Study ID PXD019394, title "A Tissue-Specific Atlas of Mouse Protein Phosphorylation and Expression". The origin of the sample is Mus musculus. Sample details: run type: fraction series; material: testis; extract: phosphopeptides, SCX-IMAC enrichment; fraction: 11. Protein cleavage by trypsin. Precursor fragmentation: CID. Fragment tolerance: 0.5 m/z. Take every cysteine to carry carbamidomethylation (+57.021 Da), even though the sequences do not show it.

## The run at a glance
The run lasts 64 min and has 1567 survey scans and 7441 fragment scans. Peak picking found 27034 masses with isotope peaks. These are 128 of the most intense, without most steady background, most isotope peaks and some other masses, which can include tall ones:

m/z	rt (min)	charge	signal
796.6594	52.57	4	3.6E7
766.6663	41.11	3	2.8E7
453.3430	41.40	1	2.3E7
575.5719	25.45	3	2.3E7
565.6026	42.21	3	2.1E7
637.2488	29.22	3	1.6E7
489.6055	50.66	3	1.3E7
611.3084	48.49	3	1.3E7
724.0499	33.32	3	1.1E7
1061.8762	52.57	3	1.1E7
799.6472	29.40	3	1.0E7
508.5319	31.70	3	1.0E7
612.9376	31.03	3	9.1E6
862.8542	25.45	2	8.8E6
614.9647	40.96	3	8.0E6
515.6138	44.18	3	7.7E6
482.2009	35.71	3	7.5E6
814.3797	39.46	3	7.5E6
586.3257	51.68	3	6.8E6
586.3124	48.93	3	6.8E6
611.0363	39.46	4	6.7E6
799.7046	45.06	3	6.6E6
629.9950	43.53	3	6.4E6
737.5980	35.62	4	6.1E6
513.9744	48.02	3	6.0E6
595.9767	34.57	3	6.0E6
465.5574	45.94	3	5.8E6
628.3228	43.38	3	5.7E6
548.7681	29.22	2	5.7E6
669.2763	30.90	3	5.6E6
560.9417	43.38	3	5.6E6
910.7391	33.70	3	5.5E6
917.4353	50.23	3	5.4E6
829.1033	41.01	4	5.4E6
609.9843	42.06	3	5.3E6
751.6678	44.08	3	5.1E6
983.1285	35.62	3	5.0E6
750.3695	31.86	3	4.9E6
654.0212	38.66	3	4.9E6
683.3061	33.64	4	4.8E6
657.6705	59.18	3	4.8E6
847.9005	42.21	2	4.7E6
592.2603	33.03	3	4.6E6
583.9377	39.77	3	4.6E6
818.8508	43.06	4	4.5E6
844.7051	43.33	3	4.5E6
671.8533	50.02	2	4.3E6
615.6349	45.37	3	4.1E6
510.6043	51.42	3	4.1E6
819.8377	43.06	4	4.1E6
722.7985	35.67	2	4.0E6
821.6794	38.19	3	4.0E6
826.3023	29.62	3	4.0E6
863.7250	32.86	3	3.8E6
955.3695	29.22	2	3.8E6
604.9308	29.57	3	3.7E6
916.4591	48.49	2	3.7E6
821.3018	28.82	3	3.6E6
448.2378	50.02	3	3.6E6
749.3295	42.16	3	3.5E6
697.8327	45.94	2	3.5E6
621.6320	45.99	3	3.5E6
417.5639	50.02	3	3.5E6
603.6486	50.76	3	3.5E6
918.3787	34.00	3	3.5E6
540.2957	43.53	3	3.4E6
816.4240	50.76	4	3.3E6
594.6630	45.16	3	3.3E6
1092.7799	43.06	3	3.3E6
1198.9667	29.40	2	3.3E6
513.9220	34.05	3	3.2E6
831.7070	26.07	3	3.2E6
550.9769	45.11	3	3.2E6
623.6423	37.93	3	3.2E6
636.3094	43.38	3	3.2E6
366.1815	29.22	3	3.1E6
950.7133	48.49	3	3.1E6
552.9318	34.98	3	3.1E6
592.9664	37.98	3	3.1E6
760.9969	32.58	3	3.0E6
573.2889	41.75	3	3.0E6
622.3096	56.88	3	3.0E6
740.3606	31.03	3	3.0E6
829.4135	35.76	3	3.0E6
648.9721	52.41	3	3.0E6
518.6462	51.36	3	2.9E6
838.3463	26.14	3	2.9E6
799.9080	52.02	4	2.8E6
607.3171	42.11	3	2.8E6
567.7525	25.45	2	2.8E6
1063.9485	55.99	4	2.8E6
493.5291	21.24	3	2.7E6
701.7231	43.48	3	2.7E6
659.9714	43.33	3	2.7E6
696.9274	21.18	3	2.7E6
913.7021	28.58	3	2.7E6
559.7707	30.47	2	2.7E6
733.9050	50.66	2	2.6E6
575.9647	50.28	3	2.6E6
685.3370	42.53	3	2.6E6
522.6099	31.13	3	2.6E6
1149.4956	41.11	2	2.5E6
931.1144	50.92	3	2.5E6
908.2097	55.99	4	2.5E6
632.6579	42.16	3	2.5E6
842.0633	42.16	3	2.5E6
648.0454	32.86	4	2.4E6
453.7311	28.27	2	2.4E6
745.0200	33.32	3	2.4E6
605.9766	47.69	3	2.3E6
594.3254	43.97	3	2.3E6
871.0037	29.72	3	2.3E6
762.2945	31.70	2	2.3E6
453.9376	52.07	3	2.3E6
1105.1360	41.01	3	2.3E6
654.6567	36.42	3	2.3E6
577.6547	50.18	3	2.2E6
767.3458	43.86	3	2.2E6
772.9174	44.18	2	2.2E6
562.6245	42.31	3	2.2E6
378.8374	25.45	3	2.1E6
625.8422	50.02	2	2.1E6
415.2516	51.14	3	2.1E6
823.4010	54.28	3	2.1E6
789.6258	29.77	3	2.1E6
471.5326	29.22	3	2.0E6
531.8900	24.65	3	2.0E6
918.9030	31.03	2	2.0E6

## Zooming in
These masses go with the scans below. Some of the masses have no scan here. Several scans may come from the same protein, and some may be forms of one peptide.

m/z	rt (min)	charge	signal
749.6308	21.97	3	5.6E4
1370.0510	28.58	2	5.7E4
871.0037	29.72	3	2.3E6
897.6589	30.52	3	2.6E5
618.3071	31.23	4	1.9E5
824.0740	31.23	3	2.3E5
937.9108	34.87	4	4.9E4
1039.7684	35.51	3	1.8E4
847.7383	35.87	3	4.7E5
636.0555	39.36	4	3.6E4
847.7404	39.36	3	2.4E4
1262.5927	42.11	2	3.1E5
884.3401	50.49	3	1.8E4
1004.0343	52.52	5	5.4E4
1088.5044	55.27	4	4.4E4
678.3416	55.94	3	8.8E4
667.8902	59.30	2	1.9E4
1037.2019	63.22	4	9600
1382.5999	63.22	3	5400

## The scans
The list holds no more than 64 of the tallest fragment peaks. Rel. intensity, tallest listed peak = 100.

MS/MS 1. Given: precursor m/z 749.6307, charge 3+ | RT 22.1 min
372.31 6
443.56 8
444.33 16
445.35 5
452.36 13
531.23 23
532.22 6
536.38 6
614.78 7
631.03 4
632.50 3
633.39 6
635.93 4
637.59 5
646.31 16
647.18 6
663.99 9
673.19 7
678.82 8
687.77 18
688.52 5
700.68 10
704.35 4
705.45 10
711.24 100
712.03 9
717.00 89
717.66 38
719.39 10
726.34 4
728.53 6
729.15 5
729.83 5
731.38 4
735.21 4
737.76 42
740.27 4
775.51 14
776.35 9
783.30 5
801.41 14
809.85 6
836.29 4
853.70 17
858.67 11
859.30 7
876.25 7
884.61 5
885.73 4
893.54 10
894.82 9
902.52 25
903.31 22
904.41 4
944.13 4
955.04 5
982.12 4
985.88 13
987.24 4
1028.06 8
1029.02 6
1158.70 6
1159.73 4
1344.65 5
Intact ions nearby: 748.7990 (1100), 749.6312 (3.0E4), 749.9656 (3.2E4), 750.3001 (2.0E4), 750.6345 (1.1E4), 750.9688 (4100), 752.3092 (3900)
What each peak is:
m/z 444.33: y4
m/z 531.23: y5
m/z 646.31: y6
m/z 775.51: y7
m/z 452.36: y8^2
m/z 894.82: y17^2
m/z 982.12: y19^2
m/z 372.31: b3
m/z 633.39: b6
m/z 704.35: b7
m/z 876.25: b9
m/z 1344.65: b13
m/z 801.41: b15^2
m/z 858.67: b16^2
m/z 902.52: b17^2
m/z 663.99: b13-18^2
m/z 687.77: b14-98^2
m/z 809.85: b16-98^2
m/z 853.70: b17-98^2
m/z 893.54: b17-18^2
m/z 1028.06: b20-18^2
m/z 717.00: precursor-98^3
m/z 445.35: y4 isotope
m/z 532.22: y5 isotope
m/z 647.18: y6 isotope
m/z 776.35: y7 isotope
Top hit: RQSSSSAGDS(ph)DGEQEDSPATR
Conf.: 98%
Runners-up: none

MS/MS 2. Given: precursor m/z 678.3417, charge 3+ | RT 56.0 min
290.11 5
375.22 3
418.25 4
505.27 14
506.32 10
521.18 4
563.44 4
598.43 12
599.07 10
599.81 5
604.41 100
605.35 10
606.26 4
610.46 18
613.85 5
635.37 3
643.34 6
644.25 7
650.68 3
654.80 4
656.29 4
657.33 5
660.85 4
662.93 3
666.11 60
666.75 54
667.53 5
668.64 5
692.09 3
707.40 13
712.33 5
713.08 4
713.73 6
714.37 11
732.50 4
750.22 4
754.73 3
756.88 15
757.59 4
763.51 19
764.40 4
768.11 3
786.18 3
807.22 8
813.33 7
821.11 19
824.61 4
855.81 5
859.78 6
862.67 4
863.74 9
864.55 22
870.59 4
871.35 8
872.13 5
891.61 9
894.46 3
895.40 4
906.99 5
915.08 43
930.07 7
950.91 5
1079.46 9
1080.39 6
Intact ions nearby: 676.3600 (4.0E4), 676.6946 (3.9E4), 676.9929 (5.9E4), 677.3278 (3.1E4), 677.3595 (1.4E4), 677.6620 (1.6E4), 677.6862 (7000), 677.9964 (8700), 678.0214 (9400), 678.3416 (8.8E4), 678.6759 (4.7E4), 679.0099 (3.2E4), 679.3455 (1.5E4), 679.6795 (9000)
What each peak is:
m/z 712.33: y7
m/z 707.40: y13^2
m/z 756.88: y14^2
m/z 505.27: y14^3
m/z 821.11: y15^2
m/z 864.55: y16^2
m/z 915.08: y17^2
m/z 610.46: y17^3
m/z 521.18: b5
m/z 604.41: y17-18^3
m/z 891.61: b17-18^2
Top hit: GFTSQVEQLISMGANVHSK
Conf.: 90%
Runners-up: none

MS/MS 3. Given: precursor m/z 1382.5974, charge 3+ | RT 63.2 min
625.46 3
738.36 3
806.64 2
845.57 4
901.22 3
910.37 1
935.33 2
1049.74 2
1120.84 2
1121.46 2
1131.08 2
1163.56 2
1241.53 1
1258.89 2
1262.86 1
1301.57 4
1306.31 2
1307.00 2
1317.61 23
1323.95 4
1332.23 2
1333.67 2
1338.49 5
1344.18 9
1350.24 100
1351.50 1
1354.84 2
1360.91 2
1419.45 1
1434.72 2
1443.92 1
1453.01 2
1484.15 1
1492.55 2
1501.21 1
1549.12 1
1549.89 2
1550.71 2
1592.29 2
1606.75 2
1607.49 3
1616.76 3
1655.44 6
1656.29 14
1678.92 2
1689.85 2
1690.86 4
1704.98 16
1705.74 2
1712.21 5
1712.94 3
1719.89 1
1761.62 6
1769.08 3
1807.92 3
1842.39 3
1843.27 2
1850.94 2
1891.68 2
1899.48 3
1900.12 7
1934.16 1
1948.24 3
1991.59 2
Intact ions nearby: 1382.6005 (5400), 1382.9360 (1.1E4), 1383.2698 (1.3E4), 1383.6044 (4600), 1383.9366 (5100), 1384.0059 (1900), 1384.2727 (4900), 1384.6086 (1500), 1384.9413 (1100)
What each peak is:
m/z 845.57: y14^2
m/z 1656.29: y27^2
m/z 1704.98: y28^2
m/z 1761.62: y29^2
m/z 1948.24: y32^2
m/z 625.46: b5
m/z 738.36: b6
m/z 1049.74: b9
m/z 1678.92: b14
m/z 1807.92: b15
m/z 1434.72: b24^2
m/z 1607.49: y27-98^2
m/z 1712.21: y29-98^2
m/z 1769.08: y30-98^2
m/z 1842.39: y31-98^2
m/z 1899.48: y32-98^2
m/z 1991.59: b33-18^2
m/z 1350.24: precursor-98^3
Top hit: LHNFIIPDVLEEEEEGS(ph)ES(ph)EPEGQDIDELYHFVK
Conf.: 99%
Runners-up: none

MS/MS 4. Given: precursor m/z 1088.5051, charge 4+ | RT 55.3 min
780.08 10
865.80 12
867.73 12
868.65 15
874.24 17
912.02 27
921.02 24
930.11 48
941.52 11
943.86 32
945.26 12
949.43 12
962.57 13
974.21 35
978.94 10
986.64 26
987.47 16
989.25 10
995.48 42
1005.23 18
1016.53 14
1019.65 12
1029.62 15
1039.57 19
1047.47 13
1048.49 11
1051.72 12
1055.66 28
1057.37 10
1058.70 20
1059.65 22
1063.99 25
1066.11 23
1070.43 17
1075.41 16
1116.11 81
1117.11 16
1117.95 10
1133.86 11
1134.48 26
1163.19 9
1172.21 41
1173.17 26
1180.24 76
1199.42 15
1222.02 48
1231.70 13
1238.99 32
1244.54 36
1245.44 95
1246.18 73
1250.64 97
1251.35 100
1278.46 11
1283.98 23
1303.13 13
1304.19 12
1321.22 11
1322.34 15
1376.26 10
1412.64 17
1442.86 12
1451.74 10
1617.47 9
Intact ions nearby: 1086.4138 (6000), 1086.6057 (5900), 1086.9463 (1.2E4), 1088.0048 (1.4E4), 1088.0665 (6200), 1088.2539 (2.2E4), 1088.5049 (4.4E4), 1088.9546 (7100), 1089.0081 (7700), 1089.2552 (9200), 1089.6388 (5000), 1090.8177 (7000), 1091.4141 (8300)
What each peak is:
m/z 1116.11: y19^2
m/z 1180.24: y20^2
m/z 1245.44: y21^2
m/z 1134.48: y28^3
m/z 1250.64: y31^3
m/z 930.11: b15^2
m/z 995.48: b16^2
m/z 1231.70: b20^2
m/z 1412.64: b12-18
m/z 1059.65: b17^2 or y26^3
Top hit: EEQLVSFDSHEEWNQMQSQEEEAAITEQDLELIKER as its M+3 isotope
Conf.: 90%
Runners-up: none

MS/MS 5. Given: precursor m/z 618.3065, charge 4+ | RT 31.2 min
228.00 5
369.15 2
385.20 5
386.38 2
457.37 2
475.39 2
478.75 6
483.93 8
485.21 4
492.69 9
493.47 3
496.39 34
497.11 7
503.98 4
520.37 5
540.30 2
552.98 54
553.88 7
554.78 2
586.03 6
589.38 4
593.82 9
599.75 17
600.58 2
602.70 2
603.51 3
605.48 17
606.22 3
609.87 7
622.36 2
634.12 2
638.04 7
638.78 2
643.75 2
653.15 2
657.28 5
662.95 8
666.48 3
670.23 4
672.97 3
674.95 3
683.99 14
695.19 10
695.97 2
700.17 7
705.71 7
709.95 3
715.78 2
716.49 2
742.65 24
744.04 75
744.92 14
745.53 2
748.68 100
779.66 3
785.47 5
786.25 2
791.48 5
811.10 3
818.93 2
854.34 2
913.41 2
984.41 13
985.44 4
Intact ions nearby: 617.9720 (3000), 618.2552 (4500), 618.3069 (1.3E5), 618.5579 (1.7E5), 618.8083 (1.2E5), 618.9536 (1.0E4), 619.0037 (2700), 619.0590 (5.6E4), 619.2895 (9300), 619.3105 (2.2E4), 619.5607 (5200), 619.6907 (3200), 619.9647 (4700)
What each peak is:
m/z 385.20: y3
m/z 552.98: y9^2
m/z 744.04: y13^2
m/z 496.39: y13^3
m/z 779.66: y14^2
m/z 605.48: y16^3
m/z 662.95: y18^3
m/z 748.68: y20^3
m/z 228.00: b2
m/z 485.21: b4
m/z 657.28: b6
m/z 785.47: b7
m/z 913.41: b8
m/z 984.41: b9
m/z 492.69: b9^2
m/z 683.99: b13^2
m/z 666.48: y6-98
m/z 483.93: b9-18^2
m/z 695.19: y12^2 or y13-98^2
m/z 593.82: precursor-98^4
m/z 386.38: y3 isotope
m/z 985.44: b9 isotope
Top hit: VQEQGDQKAPDAVPSRPTT(ph)PLR
Conf.: 70%
Runners-up: VQEQGDQKAPDAVPSRPT(ph)TPLR (prob. 15%); VQEQGDQKAPDAVPS(ph)RPTTPLR (prob. 10%)
The doubt is over which residue is modified.

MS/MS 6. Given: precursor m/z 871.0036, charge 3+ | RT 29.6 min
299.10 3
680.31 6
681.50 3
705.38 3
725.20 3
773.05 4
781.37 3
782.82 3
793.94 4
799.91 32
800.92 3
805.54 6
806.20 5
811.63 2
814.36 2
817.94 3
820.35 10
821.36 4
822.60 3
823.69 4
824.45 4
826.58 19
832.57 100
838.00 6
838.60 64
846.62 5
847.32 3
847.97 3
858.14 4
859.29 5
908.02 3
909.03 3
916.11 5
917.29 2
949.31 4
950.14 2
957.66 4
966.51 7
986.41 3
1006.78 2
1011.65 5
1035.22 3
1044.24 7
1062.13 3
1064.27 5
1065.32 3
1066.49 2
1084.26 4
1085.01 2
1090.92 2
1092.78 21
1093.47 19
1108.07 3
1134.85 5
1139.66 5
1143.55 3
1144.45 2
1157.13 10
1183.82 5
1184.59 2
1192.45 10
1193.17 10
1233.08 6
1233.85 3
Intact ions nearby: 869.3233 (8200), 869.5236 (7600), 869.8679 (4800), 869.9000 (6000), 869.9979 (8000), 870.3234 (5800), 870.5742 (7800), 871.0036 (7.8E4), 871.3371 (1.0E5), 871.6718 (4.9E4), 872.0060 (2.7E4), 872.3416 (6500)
What each peak is:
m/z 820.35: y7
m/z 949.31: y8
m/z 1064.27: y9
m/z 1193.17: y10
m/z 1092.78: y19^2
m/z 1157.13: y20^2
m/z 1192.45: y21^2
m/z 299.10: b3
m/z 680.31: b7
m/z 781.37: b8
m/z 1143.55: y21-98^2
m/z 725.20: b14-98^2
m/z 782.82: b15-98^2
m/z 847.32: b16-98^2
m/z 1090.92: b20-98^2
m/z 838.60: precursor-98^3
m/z 681.50: b7 isotope
m/z 821.36: y7 isotope
m/z 950.14: y8 isotope
m/z 1065.32: y9 isotope
Top hit: NLAKPGVTSTS(ph)DS(ph)EDEDDQEGEK
Conf.: 40%
Runners-up: NLAKPGVTST(ph)S(ph)DSEDEDDQEGEK (prob. 15%); NLAKPGVTST(ph)SDS(ph)EDEDDQEGEK (prob. 10%); NLAKPGVTS(ph)TS(ph)DSEDEDDQEGEK (prob. 10%)
The doubt is over which residue is modified.

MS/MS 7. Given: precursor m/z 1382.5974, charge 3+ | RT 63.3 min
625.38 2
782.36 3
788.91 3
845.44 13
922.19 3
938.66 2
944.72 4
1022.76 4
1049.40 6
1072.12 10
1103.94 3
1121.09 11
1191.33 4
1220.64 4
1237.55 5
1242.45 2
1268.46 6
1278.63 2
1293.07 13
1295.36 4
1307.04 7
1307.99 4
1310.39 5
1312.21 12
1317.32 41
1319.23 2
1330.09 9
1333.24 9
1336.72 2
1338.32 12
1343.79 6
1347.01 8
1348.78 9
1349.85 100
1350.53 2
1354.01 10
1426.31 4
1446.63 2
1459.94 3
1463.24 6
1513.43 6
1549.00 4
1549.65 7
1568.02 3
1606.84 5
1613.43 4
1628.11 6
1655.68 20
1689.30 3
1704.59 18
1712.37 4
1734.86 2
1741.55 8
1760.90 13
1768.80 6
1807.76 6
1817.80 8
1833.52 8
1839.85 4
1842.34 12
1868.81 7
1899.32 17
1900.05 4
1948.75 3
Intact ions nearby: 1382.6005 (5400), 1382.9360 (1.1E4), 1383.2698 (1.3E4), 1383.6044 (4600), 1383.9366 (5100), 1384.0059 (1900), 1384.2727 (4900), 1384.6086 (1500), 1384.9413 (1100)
Same precursor as scan 3 and at about the same time. Recurring here: that scan's b5, b15, y14^2 and y28^2.
What each peak is:
m/z 1278.63: y10
m/z 845.44: y14^2
m/z 1704.59: y28^2
m/z 1817.80: y30^2
m/z 625.38: b5
m/z 1807.76: b15
m/z 944.72: y16-98^2
m/z 1121.09: y19-98^2
m/z 1655.68: y28-98^2
m/z 1712.37: y29-98^2
m/z 1768.80: y30-98^2
m/z 1842.34: y31-98^2
m/z 1899.32: y32-98^2
m/z 1293.07: b22-98^2
m/z 1333.24: b22-18^2
m/z 1072.12: b18-18^2 or y27-98^3
m/z 1349.85: precursor-98^3
Top hit: LHNFIIPDVLEEEEEGS(ph)ES(ph)EPEGQDIDELYHFVK
Conf.: 90%
Runners-up: none

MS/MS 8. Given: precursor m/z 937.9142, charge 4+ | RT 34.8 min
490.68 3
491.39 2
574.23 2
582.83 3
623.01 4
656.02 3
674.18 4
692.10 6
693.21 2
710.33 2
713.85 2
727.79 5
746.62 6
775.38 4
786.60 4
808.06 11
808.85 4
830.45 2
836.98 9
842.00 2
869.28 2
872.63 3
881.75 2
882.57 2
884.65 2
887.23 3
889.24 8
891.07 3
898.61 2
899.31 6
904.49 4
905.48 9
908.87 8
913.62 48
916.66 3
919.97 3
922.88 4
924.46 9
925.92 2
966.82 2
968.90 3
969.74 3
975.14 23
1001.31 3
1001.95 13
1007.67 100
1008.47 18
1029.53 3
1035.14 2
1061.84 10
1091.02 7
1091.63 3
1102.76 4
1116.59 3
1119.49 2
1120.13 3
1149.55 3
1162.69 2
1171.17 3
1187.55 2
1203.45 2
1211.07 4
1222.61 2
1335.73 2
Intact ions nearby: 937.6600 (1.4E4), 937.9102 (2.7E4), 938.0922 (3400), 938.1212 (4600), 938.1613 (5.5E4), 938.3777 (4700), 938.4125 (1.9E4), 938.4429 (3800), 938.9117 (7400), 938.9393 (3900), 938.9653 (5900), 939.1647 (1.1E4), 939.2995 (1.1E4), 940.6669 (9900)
What each peak is: -
Top hit: unknown

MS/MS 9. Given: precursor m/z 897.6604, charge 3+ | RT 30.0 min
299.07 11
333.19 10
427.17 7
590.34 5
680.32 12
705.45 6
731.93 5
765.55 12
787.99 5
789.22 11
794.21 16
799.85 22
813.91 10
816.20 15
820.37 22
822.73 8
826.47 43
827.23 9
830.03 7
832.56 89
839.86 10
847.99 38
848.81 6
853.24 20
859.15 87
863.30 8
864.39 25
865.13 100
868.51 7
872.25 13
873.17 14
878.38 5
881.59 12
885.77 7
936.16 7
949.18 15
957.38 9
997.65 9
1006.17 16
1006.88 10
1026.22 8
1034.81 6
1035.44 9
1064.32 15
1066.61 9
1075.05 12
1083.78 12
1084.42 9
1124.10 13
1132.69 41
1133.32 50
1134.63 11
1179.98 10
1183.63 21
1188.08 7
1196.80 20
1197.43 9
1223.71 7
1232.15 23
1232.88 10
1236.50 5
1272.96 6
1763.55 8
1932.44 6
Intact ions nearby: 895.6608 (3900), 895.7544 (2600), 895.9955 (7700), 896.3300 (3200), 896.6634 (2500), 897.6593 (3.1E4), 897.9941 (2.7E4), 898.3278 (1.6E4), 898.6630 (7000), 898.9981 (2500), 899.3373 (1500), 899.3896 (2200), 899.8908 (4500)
What each peak is:
m/z 333.19: y3
m/z 590.34: y5
m/z 705.45: y6
m/z 820.37: y7
m/z 949.18: y8
m/z 1064.32: y9
m/z 1006.17: y16^2
m/z 1084.42: y18^2
m/z 1133.32: y19^2
m/z 1196.80: y20^2
m/z 1232.15: y21^2
m/z 299.07: b3
m/z 427.17: b4
m/z 680.32: b7
m/z 868.51: b9
m/z 872.25: b15^2
m/z 936.16: b16^2
m/z 1179.98: b20^2
m/z 1272.96: b22^2
m/z 957.38: y16-98^2
m/z 1035.44: y18-98^2
m/z 1083.78: y19-98^2
m/z 1188.08: y20-18^2
m/z 1183.63: y21-98^2
m/z 822.73: b15-98^2
m/z 1066.61: b19-98^2
m/z 765.55: b14-98^2 or y20-98^3
m/z 865.13: precursor-98^3
Top hit: NLAKPGVTST(ph)S(ph)DS(ph)EDEDDQEGEK
Conf.: 50%
Runners-up: NLAKPGVTS(ph)TS(ph)DS(ph)EDEDDQEGEK (prob. 10%); NLAKPGVT(ph)STS(ph)DS(ph)EDEDDQEGEK (prob. 10%); NLAKPGVTS(ph)T(ph)SDS(ph)EDEDDQEGEK (prob. 5%)
The doubt is over which residue is modified.

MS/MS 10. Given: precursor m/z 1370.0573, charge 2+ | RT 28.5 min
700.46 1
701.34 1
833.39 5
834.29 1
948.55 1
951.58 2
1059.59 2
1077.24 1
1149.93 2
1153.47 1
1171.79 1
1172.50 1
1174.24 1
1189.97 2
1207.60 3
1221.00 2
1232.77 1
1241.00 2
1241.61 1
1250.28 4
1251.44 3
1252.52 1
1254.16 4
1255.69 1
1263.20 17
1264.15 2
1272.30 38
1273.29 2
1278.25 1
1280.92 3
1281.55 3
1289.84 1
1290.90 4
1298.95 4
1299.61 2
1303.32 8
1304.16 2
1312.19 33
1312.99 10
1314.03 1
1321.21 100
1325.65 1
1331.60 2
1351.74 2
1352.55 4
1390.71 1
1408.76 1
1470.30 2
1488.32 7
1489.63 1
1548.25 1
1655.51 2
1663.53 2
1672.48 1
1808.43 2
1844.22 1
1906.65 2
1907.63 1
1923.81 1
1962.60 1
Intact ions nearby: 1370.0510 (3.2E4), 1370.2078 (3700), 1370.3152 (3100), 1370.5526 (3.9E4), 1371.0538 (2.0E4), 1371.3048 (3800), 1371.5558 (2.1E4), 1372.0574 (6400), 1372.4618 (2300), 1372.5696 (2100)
What each peak is:
m/z 833.39: y7
m/z 1488.32: y12
m/z 1906.65: b17
m/z 1303.32: y11-18
m/z 1672.48: y14-98
m/z 1207.60: y22-98^2
m/z 1153.47: b12-98
m/z 1321.21: precursor-98^2
m/z 834.29: y7 isotope
m/z 1304.16: y11-18 isotope
m/z 1907.63: b17 isotope
Top hit: NLAKPGVTSTS(ph)DS(ph)EDEDDQEGEKK
Conf.: 30%
Runners-up: NLAKPGVTS(ph)TSDS(ph)EDEDDQEGEKK (prob. 20%); NLAKPGVTST(ph)SDS(ph)EDEDDQEGEKK (prob. 10%); NLAKPGVT(ph)STSDS(ph)EDEDDQEGEKK (prob. 10%)
The doubt is over which residue is modified.

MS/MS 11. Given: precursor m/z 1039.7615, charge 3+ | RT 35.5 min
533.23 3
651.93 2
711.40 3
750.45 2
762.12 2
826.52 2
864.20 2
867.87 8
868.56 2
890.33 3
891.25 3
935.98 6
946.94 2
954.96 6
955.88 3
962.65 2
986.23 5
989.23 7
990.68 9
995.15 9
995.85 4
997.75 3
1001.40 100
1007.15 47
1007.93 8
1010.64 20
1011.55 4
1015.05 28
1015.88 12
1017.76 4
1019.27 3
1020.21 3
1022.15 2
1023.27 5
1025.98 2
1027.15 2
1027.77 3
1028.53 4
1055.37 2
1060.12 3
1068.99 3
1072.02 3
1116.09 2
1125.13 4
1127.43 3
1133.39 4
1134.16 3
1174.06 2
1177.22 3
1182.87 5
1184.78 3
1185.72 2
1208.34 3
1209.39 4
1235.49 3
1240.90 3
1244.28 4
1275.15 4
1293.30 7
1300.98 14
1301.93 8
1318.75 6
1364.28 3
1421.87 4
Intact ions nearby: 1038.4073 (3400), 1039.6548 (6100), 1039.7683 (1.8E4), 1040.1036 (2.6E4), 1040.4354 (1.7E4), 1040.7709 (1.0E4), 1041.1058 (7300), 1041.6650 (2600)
What each peak is:
m/z 533.23: y4
m/z 826.52: y14^2
m/z 954.96: y16^2
m/z 1068.99: y18^2
m/z 1209.39: b11
m/z 1010.64: y17-18^2
m/z 1275.15: y22-98^2
m/z 1318.75: y23-98^2
m/z 1244.28: b23-98^2
m/z 1007.15: precursor-98^3
Top hit: (pyro)-QSNASS(ph)DVEVEEKETNVSKEDTDQEEK
Conf.: 60%
Runners-up: (pyro)-QSNAS(ph)SDVEVEEKETNVSKEDTDQEEK (prob. 20%); (pyro)-QS(ph)NASSDVEVEEKETNVSKEDTDQEEK (prob. 5%)
The doubt is over which residue is modified.

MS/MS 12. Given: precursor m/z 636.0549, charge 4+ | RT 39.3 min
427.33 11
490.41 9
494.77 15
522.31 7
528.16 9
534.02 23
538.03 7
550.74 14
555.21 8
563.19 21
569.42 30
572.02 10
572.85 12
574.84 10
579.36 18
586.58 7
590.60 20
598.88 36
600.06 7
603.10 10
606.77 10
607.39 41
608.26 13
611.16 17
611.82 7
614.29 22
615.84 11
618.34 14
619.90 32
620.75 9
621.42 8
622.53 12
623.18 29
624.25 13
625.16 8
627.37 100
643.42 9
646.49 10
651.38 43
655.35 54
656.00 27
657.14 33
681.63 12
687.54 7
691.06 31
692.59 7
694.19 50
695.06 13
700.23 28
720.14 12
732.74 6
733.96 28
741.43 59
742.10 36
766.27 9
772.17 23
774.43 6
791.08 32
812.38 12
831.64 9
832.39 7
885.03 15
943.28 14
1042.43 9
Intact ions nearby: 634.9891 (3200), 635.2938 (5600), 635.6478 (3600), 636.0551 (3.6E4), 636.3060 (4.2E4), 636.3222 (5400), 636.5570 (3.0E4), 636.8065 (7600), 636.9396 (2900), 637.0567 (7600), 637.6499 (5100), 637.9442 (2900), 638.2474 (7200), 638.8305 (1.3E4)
What each peak is:
m/z 766.27: y6
m/z 490.41: y8^2
m/z 534.02: y9^2
m/z 569.42: y10^2
m/z 619.90: y11^2
m/z 655.35: y12^2
m/z 691.06: y13^2
m/z 741.43: y14^2
m/z 791.08: y15^2
m/z 885.03: y17^2
m/z 657.14: y19^3
m/z 692.59: y14-98^2
m/z 555.21: b5-18
m/z 812.38: b8-18
m/z 1042.43: b10-18
Top hit: QVDTEEAGMVTAATASNVKAS(ph)PKR
Conf.: 98%
Runners-up: none

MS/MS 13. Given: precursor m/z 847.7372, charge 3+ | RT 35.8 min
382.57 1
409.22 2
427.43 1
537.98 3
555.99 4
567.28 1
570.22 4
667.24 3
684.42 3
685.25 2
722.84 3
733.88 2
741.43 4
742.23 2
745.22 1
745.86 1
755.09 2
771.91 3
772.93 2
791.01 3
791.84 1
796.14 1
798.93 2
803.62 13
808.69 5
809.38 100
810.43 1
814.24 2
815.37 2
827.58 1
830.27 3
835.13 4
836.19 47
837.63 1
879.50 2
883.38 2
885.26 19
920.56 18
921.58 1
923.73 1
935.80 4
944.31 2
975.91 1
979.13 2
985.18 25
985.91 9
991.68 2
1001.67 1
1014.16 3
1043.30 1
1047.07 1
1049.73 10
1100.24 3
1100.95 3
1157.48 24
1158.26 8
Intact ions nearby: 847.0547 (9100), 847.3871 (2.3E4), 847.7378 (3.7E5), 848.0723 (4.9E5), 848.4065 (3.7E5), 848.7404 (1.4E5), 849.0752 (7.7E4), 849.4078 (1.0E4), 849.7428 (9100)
The same neutral mass as scan 12, in a different charge state, but 4 min earlier. The peaks in common include scan 12's y14^2, y15^2 and y17^2.
What each peak is:
m/z 741.43: y14^2
m/z 791.01: y15^2
m/z 885.26: y17^2
m/z 920.56: y18^2
m/z 985.18: y19^2
m/z 1049.73: y20^2
m/z 1100.24: y21^2
m/z 733.88: y21^3
m/z 1157.48: y22^2
m/z 830.27: b8
m/z 836.19: y17-98^2
m/z 684.42: b6-18
m/z 979.13: b20-18^2
Top hit: QVDTEEAGMVTAATASNVKAS(ph)PKR
Conf.: 75%
Runners-up: QVDTEEAGMVTAATAS(ph)NVKASPKR (prob. 10%); QVDTEEAGMVT(ph)AATASNVKASPKR (prob. 5%)
The doubt is over which residue is modified.

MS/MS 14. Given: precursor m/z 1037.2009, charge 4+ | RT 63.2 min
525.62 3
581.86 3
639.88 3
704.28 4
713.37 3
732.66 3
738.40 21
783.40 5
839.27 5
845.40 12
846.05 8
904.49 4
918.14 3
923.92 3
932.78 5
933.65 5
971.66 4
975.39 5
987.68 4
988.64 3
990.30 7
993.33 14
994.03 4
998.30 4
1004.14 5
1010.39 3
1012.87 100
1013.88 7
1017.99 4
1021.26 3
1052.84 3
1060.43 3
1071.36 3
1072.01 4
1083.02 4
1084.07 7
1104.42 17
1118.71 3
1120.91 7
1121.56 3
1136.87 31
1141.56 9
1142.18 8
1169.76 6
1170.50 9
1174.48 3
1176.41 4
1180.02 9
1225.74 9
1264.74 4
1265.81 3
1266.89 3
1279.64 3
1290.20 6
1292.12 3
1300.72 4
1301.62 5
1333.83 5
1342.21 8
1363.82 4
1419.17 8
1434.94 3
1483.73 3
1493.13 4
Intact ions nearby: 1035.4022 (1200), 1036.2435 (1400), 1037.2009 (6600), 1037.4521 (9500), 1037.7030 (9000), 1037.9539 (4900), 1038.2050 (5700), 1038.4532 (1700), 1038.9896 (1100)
What each peak is:
m/z 845.40: y14^2
m/z 993.33: y16^2
m/z 1141.56: y18^2
m/z 1136.87: y28^3
m/z 738.40: b6
m/z 1342.21: b22^2
m/z 1225.74: y20-18^2
m/z 1180.02: b20-98^2
m/z 1104.42: y28-98^3 or y27^3
m/z 1012.87: precursor-98^4
Top hit: LHNFIIPDVLEEEEEGS(ph)ES(ph)EPEGQDIDELYHFVK
Conf.: 90%
Runners-up: none

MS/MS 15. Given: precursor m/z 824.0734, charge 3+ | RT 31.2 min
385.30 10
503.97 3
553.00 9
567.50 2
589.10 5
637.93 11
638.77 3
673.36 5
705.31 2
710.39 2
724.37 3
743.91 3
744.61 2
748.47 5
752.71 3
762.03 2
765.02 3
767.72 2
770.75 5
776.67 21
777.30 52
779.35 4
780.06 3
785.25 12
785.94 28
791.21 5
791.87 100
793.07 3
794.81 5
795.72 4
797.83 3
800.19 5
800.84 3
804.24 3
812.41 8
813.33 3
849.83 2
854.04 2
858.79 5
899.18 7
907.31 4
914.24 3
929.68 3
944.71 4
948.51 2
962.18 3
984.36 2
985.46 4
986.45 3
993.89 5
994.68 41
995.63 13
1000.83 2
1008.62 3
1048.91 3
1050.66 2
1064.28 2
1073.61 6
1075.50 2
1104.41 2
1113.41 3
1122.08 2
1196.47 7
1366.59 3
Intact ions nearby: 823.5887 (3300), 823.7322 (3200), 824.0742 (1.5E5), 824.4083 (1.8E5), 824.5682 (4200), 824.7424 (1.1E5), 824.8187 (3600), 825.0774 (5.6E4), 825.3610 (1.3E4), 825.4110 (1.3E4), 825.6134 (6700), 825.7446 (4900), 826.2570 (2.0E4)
What each peak is:
m/z 385.30: y3
m/z 1104.41: y9
m/z 553.00: y9^2
m/z 637.93: y11^2
m/z 743.91: y13^2
m/z 779.35: y14^2
m/z 1122.08: y20^2
m/z 785.25: b7
m/z 1196.47: b11
m/z 1366.59: b13
m/z 854.04: b16^2
m/z 1008.62: y19-98^2
m/z 994.68: b19-98^2
m/z 791.87: precursor-98^3
Top hit: VQEQGDQKAPDAVPSRPTT(ph)PLR
Conf.: 75%
Runners-up: VQEQGDQKAPDAVPS(ph)RPTTPLR (prob. 10%); VQEQGDQKAPDAVPSRPT(ph)TPLR (prob. 10%)
The doubt is over which residue is modified.

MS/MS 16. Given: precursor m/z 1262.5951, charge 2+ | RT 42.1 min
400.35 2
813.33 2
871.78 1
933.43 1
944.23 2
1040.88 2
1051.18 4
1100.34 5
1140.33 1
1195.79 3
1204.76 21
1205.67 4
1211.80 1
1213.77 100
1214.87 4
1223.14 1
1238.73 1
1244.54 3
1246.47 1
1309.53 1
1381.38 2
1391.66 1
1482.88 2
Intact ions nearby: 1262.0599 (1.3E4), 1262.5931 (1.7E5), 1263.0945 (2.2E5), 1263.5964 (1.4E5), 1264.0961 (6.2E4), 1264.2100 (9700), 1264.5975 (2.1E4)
What each peak is:
m/z 400.35: y3
m/z 1238.73: y11
m/z 1100.34: y21^2
m/z 813.33: b8
m/z 1211.80: y12-98
m/z 1482.88: y15-98
m/z 1051.18: y21-98^2
m/z 1213.77: precursor-98^2
Top hit: (pyro)-QVDTEEAGMVTAATASNVKAS(ph)PKR
Conf.: 65%
Runners-up: (pyro)-QVDTEEAGMVTAATAS(ph)NVKASPKR (prob. 15%); (pyro)-QVDTEEAGMVTAAT(ph)ASNVKASPKR (prob. 10%)
The doubt is over which residue is modified.

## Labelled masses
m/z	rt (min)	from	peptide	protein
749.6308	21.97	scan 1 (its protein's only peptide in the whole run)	RQSSSSAGDS(ph)DGEQEDSPATR	Naa38 (rests on one peptide)
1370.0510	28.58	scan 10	NLAKPGVTSTS(ph)DS(ph)EDEDDQEGEKK (only a guess)	Psip1, if the peptide is right
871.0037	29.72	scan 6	NLAKPGVTSTS(ph)DS(ph)EDEDDQEGEK (only a guess)	Psip1, if the peptide is right
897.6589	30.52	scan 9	NLAKPGVTST(ph)S(ph)DS(ph)EDEDDQEGEK (uncertain)	Psip1, if the peptide is right
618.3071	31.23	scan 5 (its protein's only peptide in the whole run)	VQEQGDQKAPDAVPSRPTT(ph)PLR (site uncertain)	Pasd1 (rests on one peptide)
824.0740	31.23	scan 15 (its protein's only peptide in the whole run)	VQEQGDQKAPDAVPSRPTT(ph)PLR (site uncertain)	Pasd1 (rests on one peptide)
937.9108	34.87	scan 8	unlabelled	-
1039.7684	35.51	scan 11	(pyro)-QSNASS(ph)DVEVEEKETNVSKEDTDQEEK (site uncertain)	Psip1
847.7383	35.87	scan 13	QVDTEEAGMVTAATASNVKAS(ph)PKR (site uncertain)	Psip1
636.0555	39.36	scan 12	QVDTEEAGMVTAATASNVKAS(ph)PKR	Psip1
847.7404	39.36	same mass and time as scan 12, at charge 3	QVDTEEAGMVTAATASNVKAS(ph)PKR	Psip1
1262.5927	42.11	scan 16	(pyro)-QVDTEEAGMVTAATASNVKAS(ph)PKR (site uncertain)	Psip1
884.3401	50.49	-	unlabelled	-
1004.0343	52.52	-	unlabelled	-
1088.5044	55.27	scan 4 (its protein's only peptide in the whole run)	EEQLVSFDSHEEWNQMQSQEEEAAITEQDLELIKER as its M+3 isotope	Stx12 (rests on one peptide)
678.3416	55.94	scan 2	GFTSQVEQLISMGANVHSK	Ythdc2
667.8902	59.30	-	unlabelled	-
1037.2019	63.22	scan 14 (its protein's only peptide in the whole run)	LHNFIIPDVLEEEEEGS(ph)ES(ph)EPEGQDIDELYHFVK	Shprh (rests on one peptide)
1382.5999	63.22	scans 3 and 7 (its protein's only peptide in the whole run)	LHNFIIPDVLEEEEEGS(ph)ES(ph)EPEGQDIDELYHFVK	Shprh (rests on one peptide)

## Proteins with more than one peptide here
- Scans 11, 12, 13 and 16: 2 peptides of PC4 and SFRS1-interacting protein (Psip1, Q99JF8). These scans cover residues 101-127 and 156-179 of its 528 residues. Scans 6, 9 and 10 may belong here too.